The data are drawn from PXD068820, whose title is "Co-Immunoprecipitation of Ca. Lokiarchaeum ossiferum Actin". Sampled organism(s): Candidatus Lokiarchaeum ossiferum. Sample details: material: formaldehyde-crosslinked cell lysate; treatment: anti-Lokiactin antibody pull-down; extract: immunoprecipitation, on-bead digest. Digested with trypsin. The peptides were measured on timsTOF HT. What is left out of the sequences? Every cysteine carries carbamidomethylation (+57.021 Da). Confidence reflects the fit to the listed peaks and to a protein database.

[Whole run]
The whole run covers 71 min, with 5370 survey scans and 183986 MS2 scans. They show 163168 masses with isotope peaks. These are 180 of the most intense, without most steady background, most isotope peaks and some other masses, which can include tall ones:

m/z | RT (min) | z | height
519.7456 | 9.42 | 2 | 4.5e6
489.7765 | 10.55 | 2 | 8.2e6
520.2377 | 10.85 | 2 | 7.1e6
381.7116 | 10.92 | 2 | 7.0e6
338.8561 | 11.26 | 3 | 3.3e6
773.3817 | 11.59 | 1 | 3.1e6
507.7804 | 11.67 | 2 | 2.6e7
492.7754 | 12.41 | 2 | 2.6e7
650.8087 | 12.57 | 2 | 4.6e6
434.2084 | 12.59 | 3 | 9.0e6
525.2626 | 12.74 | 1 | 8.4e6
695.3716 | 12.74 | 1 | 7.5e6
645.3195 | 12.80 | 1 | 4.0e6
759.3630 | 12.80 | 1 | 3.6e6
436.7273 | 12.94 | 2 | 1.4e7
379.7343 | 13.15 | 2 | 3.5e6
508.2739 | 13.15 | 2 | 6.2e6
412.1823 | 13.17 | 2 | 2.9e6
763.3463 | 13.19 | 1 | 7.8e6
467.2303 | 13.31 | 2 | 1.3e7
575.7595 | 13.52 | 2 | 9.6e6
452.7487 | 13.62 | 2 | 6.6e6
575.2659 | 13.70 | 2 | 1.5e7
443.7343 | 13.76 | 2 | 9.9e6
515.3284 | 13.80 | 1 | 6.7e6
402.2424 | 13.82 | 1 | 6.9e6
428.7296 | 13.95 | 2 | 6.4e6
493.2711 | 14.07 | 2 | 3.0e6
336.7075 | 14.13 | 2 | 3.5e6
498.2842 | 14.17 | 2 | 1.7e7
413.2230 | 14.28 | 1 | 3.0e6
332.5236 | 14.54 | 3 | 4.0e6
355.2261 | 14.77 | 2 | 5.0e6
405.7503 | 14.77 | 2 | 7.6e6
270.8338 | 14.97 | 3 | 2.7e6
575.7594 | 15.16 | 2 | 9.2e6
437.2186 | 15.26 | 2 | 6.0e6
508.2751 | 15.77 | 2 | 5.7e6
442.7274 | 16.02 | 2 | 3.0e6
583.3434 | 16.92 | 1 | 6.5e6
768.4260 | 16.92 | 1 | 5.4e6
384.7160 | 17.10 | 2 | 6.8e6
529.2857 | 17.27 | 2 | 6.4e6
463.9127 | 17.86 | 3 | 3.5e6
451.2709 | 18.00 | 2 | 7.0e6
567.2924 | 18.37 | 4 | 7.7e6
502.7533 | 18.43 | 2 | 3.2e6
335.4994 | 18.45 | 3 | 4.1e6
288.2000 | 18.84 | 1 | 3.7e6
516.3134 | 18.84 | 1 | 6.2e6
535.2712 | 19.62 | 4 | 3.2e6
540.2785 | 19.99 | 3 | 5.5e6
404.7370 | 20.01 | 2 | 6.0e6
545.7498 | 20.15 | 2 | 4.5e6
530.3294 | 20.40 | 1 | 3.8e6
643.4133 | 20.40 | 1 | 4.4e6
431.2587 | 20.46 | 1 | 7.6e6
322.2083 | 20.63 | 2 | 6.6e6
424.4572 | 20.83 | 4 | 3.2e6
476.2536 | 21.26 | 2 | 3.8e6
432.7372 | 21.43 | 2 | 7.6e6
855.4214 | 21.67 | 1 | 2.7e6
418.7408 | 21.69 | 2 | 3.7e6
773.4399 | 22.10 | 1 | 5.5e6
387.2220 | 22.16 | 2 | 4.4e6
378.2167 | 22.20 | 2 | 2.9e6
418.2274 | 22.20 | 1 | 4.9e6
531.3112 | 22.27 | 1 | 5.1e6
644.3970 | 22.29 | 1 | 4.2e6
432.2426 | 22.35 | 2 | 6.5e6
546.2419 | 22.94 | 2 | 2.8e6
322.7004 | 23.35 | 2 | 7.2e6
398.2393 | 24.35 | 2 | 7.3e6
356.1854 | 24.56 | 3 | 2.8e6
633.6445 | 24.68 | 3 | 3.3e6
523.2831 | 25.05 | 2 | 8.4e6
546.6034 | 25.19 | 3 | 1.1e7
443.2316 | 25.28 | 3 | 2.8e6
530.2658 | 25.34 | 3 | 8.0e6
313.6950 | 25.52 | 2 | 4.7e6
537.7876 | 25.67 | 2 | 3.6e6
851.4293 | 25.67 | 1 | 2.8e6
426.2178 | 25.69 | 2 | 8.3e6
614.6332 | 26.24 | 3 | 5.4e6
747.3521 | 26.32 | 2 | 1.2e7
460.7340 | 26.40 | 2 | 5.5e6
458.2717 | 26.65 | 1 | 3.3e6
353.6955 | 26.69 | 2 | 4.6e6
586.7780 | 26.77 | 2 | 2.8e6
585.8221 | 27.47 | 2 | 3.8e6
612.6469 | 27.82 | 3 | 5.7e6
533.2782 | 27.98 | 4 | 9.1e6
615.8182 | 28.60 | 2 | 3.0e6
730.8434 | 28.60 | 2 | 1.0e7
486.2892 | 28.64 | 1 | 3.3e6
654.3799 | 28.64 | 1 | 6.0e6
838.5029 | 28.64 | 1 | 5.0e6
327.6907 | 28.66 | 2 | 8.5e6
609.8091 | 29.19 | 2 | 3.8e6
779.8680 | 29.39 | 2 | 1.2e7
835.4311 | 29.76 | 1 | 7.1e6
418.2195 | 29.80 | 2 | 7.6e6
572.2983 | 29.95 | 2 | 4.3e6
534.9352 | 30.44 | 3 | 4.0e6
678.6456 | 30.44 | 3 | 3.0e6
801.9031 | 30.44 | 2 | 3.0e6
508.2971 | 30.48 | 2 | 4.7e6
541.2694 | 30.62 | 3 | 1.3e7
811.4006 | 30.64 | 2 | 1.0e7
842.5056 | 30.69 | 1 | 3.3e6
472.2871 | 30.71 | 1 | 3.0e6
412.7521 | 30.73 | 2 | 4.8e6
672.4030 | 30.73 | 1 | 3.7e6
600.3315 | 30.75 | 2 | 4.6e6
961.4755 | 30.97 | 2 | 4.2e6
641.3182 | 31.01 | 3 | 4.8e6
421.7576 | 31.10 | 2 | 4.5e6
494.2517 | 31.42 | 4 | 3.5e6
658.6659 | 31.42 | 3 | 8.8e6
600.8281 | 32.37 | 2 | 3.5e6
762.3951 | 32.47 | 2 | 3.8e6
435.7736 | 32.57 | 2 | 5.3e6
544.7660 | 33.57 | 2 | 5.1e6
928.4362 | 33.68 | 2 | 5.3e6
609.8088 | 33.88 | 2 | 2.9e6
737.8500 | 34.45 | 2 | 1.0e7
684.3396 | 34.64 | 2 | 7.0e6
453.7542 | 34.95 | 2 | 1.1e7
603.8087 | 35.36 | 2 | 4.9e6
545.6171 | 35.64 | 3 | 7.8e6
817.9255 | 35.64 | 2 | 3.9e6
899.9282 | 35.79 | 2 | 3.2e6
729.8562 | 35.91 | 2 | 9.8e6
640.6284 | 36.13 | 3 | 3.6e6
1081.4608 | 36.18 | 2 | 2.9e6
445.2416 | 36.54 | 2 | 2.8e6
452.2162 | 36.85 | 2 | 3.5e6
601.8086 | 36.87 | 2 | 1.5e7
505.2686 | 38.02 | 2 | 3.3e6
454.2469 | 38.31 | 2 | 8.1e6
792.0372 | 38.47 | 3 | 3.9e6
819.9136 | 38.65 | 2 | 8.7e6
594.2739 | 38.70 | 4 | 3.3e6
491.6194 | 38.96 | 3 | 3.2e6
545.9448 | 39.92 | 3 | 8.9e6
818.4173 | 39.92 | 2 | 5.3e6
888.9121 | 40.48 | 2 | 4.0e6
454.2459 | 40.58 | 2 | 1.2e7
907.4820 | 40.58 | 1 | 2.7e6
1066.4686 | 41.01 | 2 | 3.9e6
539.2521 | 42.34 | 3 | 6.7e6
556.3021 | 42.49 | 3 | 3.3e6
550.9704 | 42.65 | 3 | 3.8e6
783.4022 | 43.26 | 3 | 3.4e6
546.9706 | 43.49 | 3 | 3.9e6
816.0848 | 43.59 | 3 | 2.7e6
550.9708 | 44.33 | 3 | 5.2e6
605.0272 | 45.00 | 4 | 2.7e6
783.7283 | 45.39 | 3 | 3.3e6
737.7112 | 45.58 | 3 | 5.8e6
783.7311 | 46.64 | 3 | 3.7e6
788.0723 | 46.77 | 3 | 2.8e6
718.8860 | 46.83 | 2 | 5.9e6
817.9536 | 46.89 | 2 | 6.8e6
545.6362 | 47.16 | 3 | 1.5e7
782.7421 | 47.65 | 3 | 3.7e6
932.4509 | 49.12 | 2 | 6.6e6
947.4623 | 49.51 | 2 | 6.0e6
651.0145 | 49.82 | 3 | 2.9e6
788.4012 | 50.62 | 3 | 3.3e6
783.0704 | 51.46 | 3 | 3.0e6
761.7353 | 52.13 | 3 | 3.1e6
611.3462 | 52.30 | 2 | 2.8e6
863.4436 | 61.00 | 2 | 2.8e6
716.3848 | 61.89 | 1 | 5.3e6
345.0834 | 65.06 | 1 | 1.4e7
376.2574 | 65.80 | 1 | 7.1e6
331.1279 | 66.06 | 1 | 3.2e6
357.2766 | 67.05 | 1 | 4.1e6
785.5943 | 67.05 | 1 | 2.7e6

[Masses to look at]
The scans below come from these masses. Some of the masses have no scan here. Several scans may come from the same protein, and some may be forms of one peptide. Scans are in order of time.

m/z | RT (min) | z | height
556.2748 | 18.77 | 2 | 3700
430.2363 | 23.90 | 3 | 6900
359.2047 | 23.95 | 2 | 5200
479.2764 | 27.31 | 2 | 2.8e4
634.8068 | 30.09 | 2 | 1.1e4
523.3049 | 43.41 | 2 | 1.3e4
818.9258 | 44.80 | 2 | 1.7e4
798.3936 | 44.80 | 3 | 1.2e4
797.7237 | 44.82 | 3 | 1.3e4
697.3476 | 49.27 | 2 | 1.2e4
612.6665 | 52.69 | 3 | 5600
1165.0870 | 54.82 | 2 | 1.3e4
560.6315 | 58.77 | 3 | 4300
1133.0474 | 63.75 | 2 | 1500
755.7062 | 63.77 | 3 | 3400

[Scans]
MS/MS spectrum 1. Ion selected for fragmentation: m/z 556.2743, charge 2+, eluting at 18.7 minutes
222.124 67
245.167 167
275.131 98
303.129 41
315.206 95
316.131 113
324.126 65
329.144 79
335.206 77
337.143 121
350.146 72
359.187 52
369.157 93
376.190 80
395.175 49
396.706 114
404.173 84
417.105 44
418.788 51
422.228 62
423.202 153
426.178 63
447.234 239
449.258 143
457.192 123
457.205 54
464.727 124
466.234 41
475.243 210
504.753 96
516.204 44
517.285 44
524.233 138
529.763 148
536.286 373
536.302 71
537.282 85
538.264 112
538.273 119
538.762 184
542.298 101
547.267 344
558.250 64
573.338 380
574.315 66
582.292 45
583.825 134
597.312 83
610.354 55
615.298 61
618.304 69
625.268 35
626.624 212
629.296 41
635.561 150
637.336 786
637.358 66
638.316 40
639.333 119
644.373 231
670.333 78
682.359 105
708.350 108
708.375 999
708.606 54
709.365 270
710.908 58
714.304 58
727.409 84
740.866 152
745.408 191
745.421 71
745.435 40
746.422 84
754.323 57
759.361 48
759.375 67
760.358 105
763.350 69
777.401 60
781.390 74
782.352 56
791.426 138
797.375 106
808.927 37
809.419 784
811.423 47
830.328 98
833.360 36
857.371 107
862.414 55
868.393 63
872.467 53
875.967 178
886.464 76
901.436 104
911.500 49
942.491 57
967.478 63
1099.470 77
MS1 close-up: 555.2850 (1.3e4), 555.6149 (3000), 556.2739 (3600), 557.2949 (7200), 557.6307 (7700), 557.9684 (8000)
Peptide matches:
  SGGTTATLM(ox)TR: firm, 99%
Fragment ions:
* 708.375 = y6
* 637.336 = y5
* 809.419 = y7
* 573.338 = y5-CH4SO
* 536.286 = y4
* 547.267 = prec-H2O²⁺
* 644.373 = y6-CH4SO
* 475.243 = y9-H2O²⁺
* 423.202 = y3
* 396.706 = y7-NH3²⁺
* 404.173 = b5
* 745.421 = y7-CH4SO
* 558.250 = b7-H2O
* 967.478 = y9
* 457.205 = b6-H2O
* 303.129 = b4

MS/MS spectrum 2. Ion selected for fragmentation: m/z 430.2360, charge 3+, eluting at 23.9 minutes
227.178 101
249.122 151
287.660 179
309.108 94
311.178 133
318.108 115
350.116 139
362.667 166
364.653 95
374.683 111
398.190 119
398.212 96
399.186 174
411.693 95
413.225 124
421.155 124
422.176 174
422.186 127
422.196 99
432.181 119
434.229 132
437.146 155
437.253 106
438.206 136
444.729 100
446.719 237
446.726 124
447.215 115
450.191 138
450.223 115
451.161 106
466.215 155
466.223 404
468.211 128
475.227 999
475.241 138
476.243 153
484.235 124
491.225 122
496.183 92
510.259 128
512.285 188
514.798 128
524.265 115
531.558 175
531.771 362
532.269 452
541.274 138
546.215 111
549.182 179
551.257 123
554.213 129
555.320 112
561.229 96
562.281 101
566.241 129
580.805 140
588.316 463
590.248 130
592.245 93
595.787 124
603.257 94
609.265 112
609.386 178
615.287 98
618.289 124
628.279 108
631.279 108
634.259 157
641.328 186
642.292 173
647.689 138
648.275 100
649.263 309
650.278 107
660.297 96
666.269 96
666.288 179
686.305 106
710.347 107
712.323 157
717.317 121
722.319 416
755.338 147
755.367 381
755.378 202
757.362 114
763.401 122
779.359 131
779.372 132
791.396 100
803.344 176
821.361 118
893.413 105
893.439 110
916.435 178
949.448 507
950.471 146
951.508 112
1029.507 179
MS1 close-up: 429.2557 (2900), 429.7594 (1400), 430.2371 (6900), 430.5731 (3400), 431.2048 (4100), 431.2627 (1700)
Peptide matches:
  ILIGHNEDLHK: firm, 99%
Fragment ions:
* 475.227 = y8²⁺
* 949.448 = y8
* 588.316 = y10²⁺
* 532.269 = y9²⁺ 13C
* 466.223 = y8-H2O²⁺
* 755.367 = y6
* 531.771 = y9²⁺
* 446.719 = y7²⁺
* 512.285 = y4
* 641.328 = y5
* 438.206 = y7-NH3²⁺
* 446.726 = b8²⁺
* 227.178 = b2
* 496.183 = int HNED

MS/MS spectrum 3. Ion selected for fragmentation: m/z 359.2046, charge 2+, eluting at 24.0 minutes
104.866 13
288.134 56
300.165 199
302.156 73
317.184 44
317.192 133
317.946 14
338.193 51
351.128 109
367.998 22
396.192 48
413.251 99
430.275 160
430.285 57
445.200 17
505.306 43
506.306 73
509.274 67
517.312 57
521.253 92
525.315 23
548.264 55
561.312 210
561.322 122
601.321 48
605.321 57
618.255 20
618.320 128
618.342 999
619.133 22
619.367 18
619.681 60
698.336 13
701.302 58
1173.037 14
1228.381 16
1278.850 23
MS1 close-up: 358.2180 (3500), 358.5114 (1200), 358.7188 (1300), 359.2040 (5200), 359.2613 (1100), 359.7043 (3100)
Peptide matches:
  VGMIAAR: firm, 98%
Fragment ions:
* 618.342 = y6
* 300.165 = y3-NH3
* 430.275 = y4
* 317.192 = y3
* 561.322 = y5
* 413.251 = y4-NH3
* 288.134 = b3
* 601.321 = y6-NH3

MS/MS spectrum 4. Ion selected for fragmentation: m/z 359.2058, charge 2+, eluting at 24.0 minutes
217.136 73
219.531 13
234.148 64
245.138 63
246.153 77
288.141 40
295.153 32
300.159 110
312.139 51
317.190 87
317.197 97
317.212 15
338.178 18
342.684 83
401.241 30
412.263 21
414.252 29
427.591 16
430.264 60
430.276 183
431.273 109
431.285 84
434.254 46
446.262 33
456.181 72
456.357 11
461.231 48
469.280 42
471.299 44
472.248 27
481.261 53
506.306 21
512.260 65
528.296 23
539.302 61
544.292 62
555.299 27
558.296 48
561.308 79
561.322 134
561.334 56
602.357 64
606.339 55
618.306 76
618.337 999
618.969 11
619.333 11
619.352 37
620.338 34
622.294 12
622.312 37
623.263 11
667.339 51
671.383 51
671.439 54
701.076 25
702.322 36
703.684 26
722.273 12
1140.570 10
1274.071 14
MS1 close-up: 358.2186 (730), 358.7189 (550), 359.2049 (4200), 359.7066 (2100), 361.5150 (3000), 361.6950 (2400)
Same precursor as scan 3 and at about the same time. Shared peaks include that scan's b3, y3, y4, y5 and y6.
Peptide matches:
  VGMIAAR: firm, 99%
Fragment ions:
* 618.337 = y6
* 430.276 = y4
* 561.322 = y5
* 317.190 = y3
* 246.153 = y2
* 544.292 = y5-NH3
* 288.141 = b3
* 412.263 = y4-H2O

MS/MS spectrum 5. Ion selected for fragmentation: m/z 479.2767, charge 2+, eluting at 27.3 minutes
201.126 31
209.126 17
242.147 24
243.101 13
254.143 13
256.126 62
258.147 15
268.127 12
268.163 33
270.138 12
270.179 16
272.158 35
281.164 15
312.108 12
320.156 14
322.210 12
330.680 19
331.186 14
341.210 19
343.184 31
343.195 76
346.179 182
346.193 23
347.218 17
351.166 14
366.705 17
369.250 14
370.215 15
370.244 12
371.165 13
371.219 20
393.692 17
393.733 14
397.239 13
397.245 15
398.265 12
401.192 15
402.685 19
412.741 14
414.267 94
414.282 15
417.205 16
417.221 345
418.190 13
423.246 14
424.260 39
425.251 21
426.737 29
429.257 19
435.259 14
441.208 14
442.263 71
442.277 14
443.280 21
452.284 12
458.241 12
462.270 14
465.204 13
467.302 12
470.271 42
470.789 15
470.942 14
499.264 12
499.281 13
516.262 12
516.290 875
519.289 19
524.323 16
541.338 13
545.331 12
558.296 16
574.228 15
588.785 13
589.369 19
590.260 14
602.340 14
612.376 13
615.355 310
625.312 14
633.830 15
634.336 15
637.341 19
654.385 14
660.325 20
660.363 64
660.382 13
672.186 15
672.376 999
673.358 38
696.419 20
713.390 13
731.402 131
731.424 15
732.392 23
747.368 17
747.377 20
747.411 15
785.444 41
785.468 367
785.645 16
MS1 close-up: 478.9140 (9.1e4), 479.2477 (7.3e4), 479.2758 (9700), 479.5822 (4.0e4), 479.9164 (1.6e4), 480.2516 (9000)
Peptide matches:
  ATLGVVAGGGR: firm, 99%
Fragment ions:
* 672.376 = y8
* 516.290 = y6
* 785.468 = y9
* 417.221 = y5
* 615.355 = y7
* 346.179 = y4
* 414.267 = a5
* 343.195 = b4
* 442.263 = b5
* 470.271 = prec-H2O²⁺
* 424.260 = b5-H2O
* 272.158 = int TLG
* 268.163 = b3-H2O
* 270.179 = int LGV
* 369.250 = int LGVV
* 541.338 = b6
* 612.376 = b7
* 499.264 = y6-NH3

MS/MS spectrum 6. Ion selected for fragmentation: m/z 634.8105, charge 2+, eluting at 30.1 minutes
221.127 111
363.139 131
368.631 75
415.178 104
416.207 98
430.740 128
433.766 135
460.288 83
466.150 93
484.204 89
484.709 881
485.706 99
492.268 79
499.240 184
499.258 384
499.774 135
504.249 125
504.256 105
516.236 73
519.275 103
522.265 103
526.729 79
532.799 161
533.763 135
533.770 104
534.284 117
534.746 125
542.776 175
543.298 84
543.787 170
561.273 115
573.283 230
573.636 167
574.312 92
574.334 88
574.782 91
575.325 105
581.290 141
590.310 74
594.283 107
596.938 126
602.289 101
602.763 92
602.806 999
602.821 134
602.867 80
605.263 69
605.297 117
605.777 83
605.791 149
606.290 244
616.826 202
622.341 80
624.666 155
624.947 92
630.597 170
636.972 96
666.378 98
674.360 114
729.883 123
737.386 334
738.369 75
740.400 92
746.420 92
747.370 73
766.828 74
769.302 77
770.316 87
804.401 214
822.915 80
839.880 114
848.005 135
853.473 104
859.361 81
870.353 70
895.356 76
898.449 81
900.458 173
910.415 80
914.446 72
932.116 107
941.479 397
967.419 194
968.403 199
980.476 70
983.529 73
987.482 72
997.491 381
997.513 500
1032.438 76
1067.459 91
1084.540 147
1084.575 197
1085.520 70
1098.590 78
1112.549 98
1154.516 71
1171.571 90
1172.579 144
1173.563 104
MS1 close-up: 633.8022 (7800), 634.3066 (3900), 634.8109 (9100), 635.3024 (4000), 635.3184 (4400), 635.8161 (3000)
Peptide matches:
  PSSPYYNTAIR: good, 90%
Fragment ions:
* 997.513 = y8
* 499.258 = y8²⁺
* 737.386 = y6
* 542.776 = y9²⁺
* 900.458 = y7
* 1084.540 = y9
* 533.770 = y9-H2O²⁺
* 1171.571 = y10
* 574.334 = y5
* 460.288 = y4
* 980.476 = y8-NH3

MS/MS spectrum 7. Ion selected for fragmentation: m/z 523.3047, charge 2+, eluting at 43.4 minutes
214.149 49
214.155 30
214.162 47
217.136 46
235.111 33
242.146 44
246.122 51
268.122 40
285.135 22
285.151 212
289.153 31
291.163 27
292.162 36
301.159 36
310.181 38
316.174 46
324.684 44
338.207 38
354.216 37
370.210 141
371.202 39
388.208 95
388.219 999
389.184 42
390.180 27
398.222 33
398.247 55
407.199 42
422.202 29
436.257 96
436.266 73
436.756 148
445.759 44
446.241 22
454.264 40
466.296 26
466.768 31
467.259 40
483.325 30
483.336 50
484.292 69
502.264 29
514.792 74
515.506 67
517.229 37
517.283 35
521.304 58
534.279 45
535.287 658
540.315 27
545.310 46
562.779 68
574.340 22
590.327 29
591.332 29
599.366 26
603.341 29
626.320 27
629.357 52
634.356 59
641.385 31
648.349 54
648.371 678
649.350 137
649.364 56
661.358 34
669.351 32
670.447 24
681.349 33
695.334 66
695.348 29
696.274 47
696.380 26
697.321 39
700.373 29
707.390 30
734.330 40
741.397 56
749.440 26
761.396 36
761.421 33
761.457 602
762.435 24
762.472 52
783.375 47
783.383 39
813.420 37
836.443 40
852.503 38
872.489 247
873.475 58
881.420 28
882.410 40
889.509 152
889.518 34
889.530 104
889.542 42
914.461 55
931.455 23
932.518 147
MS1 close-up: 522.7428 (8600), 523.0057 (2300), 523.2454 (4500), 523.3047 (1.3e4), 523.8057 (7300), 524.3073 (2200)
Peptide matches:
  GVQILFPSGK: firm, 99%
Fragment ions:
* 388.219 = y4
* 648.371 = y6
* 535.287 = y5
* 761.457 = y7
* 872.489 = y8-NH3
* 285.151 = b3
* 370.210 = y4-H2O
* 436.257 = y8-H2O²⁺
* 514.792 = prec-NH3²⁺
* 398.247 = b4
* 316.174 = y6-NH3²⁺
* 324.684 = y6²⁺
* 389.184 = int FPSG
* 517.283 = y5-H2O
* 889.518 = y8
* 291.163 = y3

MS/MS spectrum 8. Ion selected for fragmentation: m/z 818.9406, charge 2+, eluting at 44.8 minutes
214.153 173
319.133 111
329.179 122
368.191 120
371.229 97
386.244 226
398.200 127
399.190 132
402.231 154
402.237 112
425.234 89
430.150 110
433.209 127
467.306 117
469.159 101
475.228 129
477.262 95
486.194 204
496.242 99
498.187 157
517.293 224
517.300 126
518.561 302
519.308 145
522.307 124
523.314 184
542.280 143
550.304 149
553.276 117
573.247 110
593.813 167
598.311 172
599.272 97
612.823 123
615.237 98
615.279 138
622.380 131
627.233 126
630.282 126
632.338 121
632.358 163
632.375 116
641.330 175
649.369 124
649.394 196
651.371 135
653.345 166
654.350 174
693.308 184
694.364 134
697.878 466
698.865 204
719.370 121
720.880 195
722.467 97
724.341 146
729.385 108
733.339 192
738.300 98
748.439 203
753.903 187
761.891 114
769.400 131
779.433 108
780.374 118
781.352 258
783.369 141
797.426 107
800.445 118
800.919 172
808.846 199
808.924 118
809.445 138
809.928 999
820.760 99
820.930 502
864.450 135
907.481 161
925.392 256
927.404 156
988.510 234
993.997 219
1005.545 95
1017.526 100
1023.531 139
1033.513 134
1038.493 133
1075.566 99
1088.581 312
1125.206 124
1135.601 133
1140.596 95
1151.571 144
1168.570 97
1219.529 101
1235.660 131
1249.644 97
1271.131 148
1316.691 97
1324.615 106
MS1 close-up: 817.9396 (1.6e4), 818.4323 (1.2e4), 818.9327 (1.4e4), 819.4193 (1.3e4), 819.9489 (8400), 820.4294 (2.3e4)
Peptide matches:
  ELLGHVVAWETPTGK: firm, 99%
Fragment ions:
* 809.928 = prec-H2O²⁺
* 697.878 = y13²⁺
* 988.510 = y9
* 748.439 = b7
* 641.330 = y12²⁺
* 550.304 = b5
* 1235.660 = b11
* 522.307 = a5
* 649.369 = b6
* 612.823 = y11²⁺
* 632.338 = y12-H2O²⁺
* 402.237 = y4
* 1005.545 = b9

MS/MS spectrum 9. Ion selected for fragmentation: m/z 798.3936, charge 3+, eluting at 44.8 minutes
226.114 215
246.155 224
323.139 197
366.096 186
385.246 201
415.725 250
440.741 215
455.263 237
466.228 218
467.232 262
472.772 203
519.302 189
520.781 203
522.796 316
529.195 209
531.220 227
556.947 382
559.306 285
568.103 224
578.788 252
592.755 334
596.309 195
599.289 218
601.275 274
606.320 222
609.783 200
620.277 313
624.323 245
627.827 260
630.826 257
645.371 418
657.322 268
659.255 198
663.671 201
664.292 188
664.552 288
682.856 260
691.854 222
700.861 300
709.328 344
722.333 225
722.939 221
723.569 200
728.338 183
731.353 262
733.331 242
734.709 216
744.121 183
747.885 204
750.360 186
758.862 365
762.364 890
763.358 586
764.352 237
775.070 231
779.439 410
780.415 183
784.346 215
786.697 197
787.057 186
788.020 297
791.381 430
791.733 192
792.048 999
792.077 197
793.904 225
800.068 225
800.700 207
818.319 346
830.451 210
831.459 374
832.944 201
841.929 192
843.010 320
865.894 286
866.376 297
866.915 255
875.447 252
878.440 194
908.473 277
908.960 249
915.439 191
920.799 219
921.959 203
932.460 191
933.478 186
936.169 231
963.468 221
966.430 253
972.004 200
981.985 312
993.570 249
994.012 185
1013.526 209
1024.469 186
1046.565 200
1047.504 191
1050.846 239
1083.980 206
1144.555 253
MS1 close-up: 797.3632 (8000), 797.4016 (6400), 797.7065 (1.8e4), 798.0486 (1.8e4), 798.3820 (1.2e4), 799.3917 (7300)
Peptide matches:
  RFVLEANIDDNGDGIDDNTGLK at M+2: fair, 70%
  RFVLEANIDDN(deam)GDGIDDNTGLK at M+1: speculative, 10%
Fragment ions, taking the likeliest candidate:
* 792.048 = prec-NH3³⁺
* 762.364 = y7
* 645.371 = b5
* 831.459 = b7 13C
* 758.862 = b14²⁺
* 601.275 = y12-NH3²⁺
* 578.788 = b10-NH3²⁺
* 875.447 = y8
* 415.725 = b7²⁺
* 830.451 = b7
* 520.781 = b9-H2O²⁺
* 609.783 = y12²⁺
* 915.439 = y9-NH3
* 932.460 = y9
* 1047.504 = y10

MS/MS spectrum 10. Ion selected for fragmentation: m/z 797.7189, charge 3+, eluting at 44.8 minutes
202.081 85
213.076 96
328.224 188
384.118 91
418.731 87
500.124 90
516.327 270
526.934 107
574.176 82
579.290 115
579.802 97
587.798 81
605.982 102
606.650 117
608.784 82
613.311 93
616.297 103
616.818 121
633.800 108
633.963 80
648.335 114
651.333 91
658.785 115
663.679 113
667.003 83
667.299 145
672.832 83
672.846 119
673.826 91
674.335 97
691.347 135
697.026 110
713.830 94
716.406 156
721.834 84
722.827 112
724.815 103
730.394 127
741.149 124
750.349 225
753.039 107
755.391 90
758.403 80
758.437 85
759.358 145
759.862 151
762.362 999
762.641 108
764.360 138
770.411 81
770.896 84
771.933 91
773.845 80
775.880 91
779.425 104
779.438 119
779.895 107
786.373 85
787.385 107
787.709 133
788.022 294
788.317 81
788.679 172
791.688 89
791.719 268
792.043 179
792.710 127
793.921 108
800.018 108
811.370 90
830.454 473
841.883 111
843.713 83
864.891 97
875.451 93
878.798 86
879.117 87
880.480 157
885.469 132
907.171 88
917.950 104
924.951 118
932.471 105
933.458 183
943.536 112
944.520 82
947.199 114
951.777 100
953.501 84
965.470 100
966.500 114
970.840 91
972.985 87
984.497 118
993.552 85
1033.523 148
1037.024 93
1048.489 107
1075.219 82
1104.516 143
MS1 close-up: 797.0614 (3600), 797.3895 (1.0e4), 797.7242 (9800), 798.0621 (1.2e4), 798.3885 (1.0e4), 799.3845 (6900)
Peptide matches:
  RFVLEANIDDNGDGIDDNTGLK: good, 90%
Fragment ions:
* 762.362 = y7
* 830.454 = b7
* 516.327 = b4
* 791.719 = prec-H2O³⁺
* 750.349 = b14-NH3²⁺
* 792.043 = prec-NH3³⁺
* 716.406 = b6
* 667.299 = y13²⁺
* 1104.516 = y11
* 658.785 = y13-NH3²⁺
* 943.536 = b8
* 932.471 = y9
* 724.815 = y14²⁺
* 864.891 = y17-H2O²⁺
* 875.451 = y8
* 721.834 = b13-NH3²⁺
* 672.832 = b12²⁺

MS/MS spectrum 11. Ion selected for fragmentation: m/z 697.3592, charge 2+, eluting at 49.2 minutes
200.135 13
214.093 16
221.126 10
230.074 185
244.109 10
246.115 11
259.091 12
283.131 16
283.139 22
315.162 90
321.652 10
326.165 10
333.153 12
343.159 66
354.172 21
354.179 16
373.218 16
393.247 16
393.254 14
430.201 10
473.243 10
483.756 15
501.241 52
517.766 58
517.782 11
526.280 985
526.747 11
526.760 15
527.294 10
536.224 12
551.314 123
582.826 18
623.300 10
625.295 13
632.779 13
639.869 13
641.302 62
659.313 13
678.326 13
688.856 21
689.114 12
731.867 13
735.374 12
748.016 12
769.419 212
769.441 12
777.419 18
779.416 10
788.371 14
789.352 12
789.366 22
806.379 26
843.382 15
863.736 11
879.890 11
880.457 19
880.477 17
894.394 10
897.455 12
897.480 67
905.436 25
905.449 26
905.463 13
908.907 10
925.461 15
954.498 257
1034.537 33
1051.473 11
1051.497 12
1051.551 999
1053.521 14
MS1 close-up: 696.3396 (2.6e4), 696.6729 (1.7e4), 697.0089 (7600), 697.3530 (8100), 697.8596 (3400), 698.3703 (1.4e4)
Peptide matches:
  DGGLPGQAFGTFVK: firm, 99%
Fragment ions:
* 1051.551 = y10
* 526.280 = y10²⁺
* 954.498 = y9
* 769.419 = y7
* 230.074 = b3
* 551.314 = y5
* 315.162 = a4
* 897.480 = y8
* 343.159 = b4
* 517.766 = y10-NH3²⁺
* 501.241 = int PGQAF
* 1034.537 = y10-NH3
* 283.139 = int PGQ
* 354.172 = int PGQA
* 880.457 = y8-NH3
* 582.826 = y11²⁺
* 393.247 = y3
* 843.382 = b9
* 625.295 = b7

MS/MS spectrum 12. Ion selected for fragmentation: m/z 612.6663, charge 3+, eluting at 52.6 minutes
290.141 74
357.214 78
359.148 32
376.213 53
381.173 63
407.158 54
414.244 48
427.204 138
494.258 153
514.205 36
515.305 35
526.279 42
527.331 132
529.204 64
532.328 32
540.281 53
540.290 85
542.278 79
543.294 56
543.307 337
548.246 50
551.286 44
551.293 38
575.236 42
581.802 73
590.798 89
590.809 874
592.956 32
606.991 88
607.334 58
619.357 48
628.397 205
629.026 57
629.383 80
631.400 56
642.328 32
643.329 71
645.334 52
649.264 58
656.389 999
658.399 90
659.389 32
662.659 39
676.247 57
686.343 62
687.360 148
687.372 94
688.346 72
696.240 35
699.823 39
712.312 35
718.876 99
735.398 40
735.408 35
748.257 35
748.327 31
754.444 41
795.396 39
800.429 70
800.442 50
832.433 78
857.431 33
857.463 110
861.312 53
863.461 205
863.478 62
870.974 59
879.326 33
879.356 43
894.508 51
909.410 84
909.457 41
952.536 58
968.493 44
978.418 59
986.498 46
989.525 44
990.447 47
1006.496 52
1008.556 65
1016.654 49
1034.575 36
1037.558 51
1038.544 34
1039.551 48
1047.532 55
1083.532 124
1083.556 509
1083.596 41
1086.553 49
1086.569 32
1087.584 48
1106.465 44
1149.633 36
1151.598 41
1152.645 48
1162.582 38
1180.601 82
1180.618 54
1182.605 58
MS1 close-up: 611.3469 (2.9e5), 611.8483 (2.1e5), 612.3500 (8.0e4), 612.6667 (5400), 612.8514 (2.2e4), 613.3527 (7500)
Peptide matches:
  RSLWLPPEGIFLHDR: firm, 99%
Fragment ions:
* 656.389 = b5
* 590.809 = y10²⁺
* 1083.556 = y9
* 543.307 = b4
* 628.397 = a5
* 494.258 = int PPEGI
* 687.360 = y5
* 427.204 = y3
* 857.463 = y7
* 606.991 = prec-NH3³⁺
* 540.290 = y4
* 542.278 = y9²⁺
* 290.141 = y2
* 581.802 = y10-H2O²⁺
* 1180.618 = y10
* 800.442 = y6
* 986.498 = y8
* 968.493 = y8-H2O
* 526.279 = b4-NH3
* 1162.582 = y10-H2O
* 1149.633 = b10
* 515.305 = a4

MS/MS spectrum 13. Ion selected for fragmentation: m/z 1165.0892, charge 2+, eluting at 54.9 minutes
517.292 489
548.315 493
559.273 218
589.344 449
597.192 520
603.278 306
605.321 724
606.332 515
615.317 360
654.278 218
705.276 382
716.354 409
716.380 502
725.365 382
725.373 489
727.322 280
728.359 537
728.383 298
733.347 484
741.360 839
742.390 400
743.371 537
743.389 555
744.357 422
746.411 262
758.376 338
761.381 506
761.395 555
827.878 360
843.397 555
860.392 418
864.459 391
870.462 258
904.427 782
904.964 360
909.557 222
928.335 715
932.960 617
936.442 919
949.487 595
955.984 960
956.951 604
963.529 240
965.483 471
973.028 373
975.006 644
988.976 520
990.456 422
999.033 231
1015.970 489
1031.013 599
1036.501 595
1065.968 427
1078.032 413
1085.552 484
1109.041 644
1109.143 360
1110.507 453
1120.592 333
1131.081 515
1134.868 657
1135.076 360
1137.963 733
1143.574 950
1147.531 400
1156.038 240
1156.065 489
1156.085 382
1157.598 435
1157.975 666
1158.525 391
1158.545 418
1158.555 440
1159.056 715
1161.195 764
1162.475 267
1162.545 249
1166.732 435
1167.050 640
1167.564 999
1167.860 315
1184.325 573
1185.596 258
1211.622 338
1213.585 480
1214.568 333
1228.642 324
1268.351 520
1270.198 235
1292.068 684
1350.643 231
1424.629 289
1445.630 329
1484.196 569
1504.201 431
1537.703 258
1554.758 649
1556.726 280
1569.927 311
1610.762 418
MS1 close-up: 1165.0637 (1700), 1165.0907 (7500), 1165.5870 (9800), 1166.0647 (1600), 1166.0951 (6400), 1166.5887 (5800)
Peptide matches: no confident match

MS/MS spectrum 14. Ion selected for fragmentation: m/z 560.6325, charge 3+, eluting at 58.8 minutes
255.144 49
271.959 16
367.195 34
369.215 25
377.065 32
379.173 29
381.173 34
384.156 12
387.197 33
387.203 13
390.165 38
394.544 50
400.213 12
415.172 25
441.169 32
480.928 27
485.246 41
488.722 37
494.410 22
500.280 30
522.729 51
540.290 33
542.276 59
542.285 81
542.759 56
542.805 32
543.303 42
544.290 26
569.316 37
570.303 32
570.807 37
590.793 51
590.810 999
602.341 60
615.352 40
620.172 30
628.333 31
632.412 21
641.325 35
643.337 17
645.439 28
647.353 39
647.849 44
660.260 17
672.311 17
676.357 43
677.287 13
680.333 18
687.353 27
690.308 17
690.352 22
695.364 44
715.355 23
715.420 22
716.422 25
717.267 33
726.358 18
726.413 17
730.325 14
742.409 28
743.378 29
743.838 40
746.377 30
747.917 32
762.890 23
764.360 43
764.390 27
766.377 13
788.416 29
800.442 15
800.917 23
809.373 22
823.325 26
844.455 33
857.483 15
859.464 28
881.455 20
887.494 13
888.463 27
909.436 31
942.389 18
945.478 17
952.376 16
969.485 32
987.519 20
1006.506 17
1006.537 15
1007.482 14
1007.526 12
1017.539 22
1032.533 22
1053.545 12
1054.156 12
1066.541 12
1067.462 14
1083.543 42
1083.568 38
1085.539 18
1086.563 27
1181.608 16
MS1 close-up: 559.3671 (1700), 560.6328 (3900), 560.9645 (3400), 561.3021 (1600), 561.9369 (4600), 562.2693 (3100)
Compared with scan 12, this peptide measures about 156.10 Da lighter. Recurring here: scan 12's y4, y5, y6, y9, y9²⁺ and y10²⁺. Shifted by that mass: that scan's b4 to 387.203 (b3 here).
Peptide matches:
  SLWLPPEGIFLHDR: good, 90%
Fragment ions:
* 590.810 = y10²⁺
* 542.285 = y9²⁺
* 647.849 = y11²⁺ 13C
* 485.246 = y8-NH3²⁺
* 647.353 = y11²⁺
* 1083.568 = y9
* 540.290 = y4
* 969.485 = y8-NH3
* 788.416 = y13-NH3²⁺
* 687.353 = y5
* 800.442 = y6
* 387.203 = b3
* 1066.541 = y9-NH3

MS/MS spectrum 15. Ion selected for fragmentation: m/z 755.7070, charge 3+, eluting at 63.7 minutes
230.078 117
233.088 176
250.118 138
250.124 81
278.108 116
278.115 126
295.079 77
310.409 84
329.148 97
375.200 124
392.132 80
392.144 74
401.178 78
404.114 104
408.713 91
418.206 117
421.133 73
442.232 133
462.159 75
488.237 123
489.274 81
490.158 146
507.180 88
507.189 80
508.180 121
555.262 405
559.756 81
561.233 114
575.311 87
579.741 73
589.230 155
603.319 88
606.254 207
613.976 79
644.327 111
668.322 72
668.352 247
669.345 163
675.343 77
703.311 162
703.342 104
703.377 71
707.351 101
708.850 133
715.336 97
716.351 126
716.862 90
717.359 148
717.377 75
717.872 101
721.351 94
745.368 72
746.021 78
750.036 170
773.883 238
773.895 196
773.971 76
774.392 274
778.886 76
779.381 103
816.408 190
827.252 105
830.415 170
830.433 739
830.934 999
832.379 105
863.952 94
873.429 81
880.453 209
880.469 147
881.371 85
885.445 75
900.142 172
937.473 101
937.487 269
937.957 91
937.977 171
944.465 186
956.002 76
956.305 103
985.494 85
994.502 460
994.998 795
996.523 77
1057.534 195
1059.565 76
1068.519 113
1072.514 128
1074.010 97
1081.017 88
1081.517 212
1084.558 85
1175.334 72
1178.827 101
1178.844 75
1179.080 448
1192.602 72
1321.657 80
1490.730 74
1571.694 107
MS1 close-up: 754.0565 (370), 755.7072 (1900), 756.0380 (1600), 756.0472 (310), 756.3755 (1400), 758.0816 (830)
Peptide matches:
  NYNDVLNFEVIEFIHEGGR: firm, 99%
Fragment ions:
* 830.934 = y14²⁺ 13C
* 994.998 = y17²⁺ 13C
* 830.433 = y14²⁺
* 994.502 = y17²⁺
* 555.262 = y5
* 668.352 = y6
* 773.883 = y13²⁺
* 606.254 = b5
* 1057.534 = y9
* 944.465 = y8
* 937.977 = y16²⁺ 13C
* 750.036 = prec-NH3³⁺
* 589.230 = b5-NH3
* 717.359 = y12²⁺ 13C
* 490.158 = b4-NH3
* 250.118 = a2
* 442.232 = int NDVL
* 278.115 = b2
* 418.206 = y4
* 937.473 = y16²⁺
* 329.148 = int NDV
* 716.862 = y12²⁺
* 507.180 = b4
* 985.494 = y17-H2O²⁺
* 489.274 = int FEVI
* 1321.657 = b11
* 401.178 = y4-NH3

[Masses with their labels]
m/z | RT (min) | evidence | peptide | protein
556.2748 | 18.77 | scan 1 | SGGTTATLM(ox)TR | rpl2
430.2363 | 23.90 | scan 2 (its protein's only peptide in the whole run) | ILIGHNEDLHK | Peptidase C45 hydrolase domain-containing protein (A0ABY6HQH2) (rests on one peptide)
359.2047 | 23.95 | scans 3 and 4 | VGMIAAR | rpl2
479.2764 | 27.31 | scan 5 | ATLGVVAGGGR | rpl2
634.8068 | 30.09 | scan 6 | PSSPYYNTAIR | Peptidylprolyl isomerase (A0ABY6HNH8)
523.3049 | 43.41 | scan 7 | GVQILFPSGK | rpl2
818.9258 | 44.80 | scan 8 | ELLGHVVAWETPTGK | 50S ribosomal protein L35Ae (A0ABY6I094)
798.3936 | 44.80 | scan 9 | RFVLEANIDDNGDGIDDNTGLK at M+2 (uncertain) | Peptidylprolyl isomerase (A0ABY6HNH8), if the peptide is right
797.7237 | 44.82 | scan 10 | RFVLEANIDDNGDGIDDNTGLK | Peptidylprolyl isomerase (A0ABY6HNH8)
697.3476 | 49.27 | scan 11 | DGGLPGQAFGTFVK | 50S ribosomal protein L35Ae (A0ABY6I094)
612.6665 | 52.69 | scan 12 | RSLWLPPEGIFLHDR | rpl2
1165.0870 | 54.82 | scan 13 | unknown | -
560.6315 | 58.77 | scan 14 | SLWLPPEGIFLHDR | rpl2
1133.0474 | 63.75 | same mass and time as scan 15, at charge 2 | NYNDVLNFEVIEFIHEGGR | rpl2
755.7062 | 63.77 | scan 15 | NYNDVLNFEVIEFIHEGGR | rpl2

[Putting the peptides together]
- Scans 1, 3, 4, 5, 7, 12, 14 and 15: 7 peptides of Large ribosomal subunit protein uL2 (rpl2, A0ABY6HRV1). These scans cover residues 34-52, 66-80, 122-132, 136-145, 155-165 and 226-232 of its 239 residues.
- Scans 6 and 10: 2 peptides of Peptidylprolyl isomerase (NEF87_001360, A0ABY6HNH8). These scans cover residues 139-160 and 167-177 of its 230 residues. Scan 9 may belong here too.
- Scans 8 and 11: 2 peptides of 50S ribosomal protein L35Ae (NEF87_004526, A0ABY6I094). These scans cover residues 44-58 and 80-93 of its 96 residues.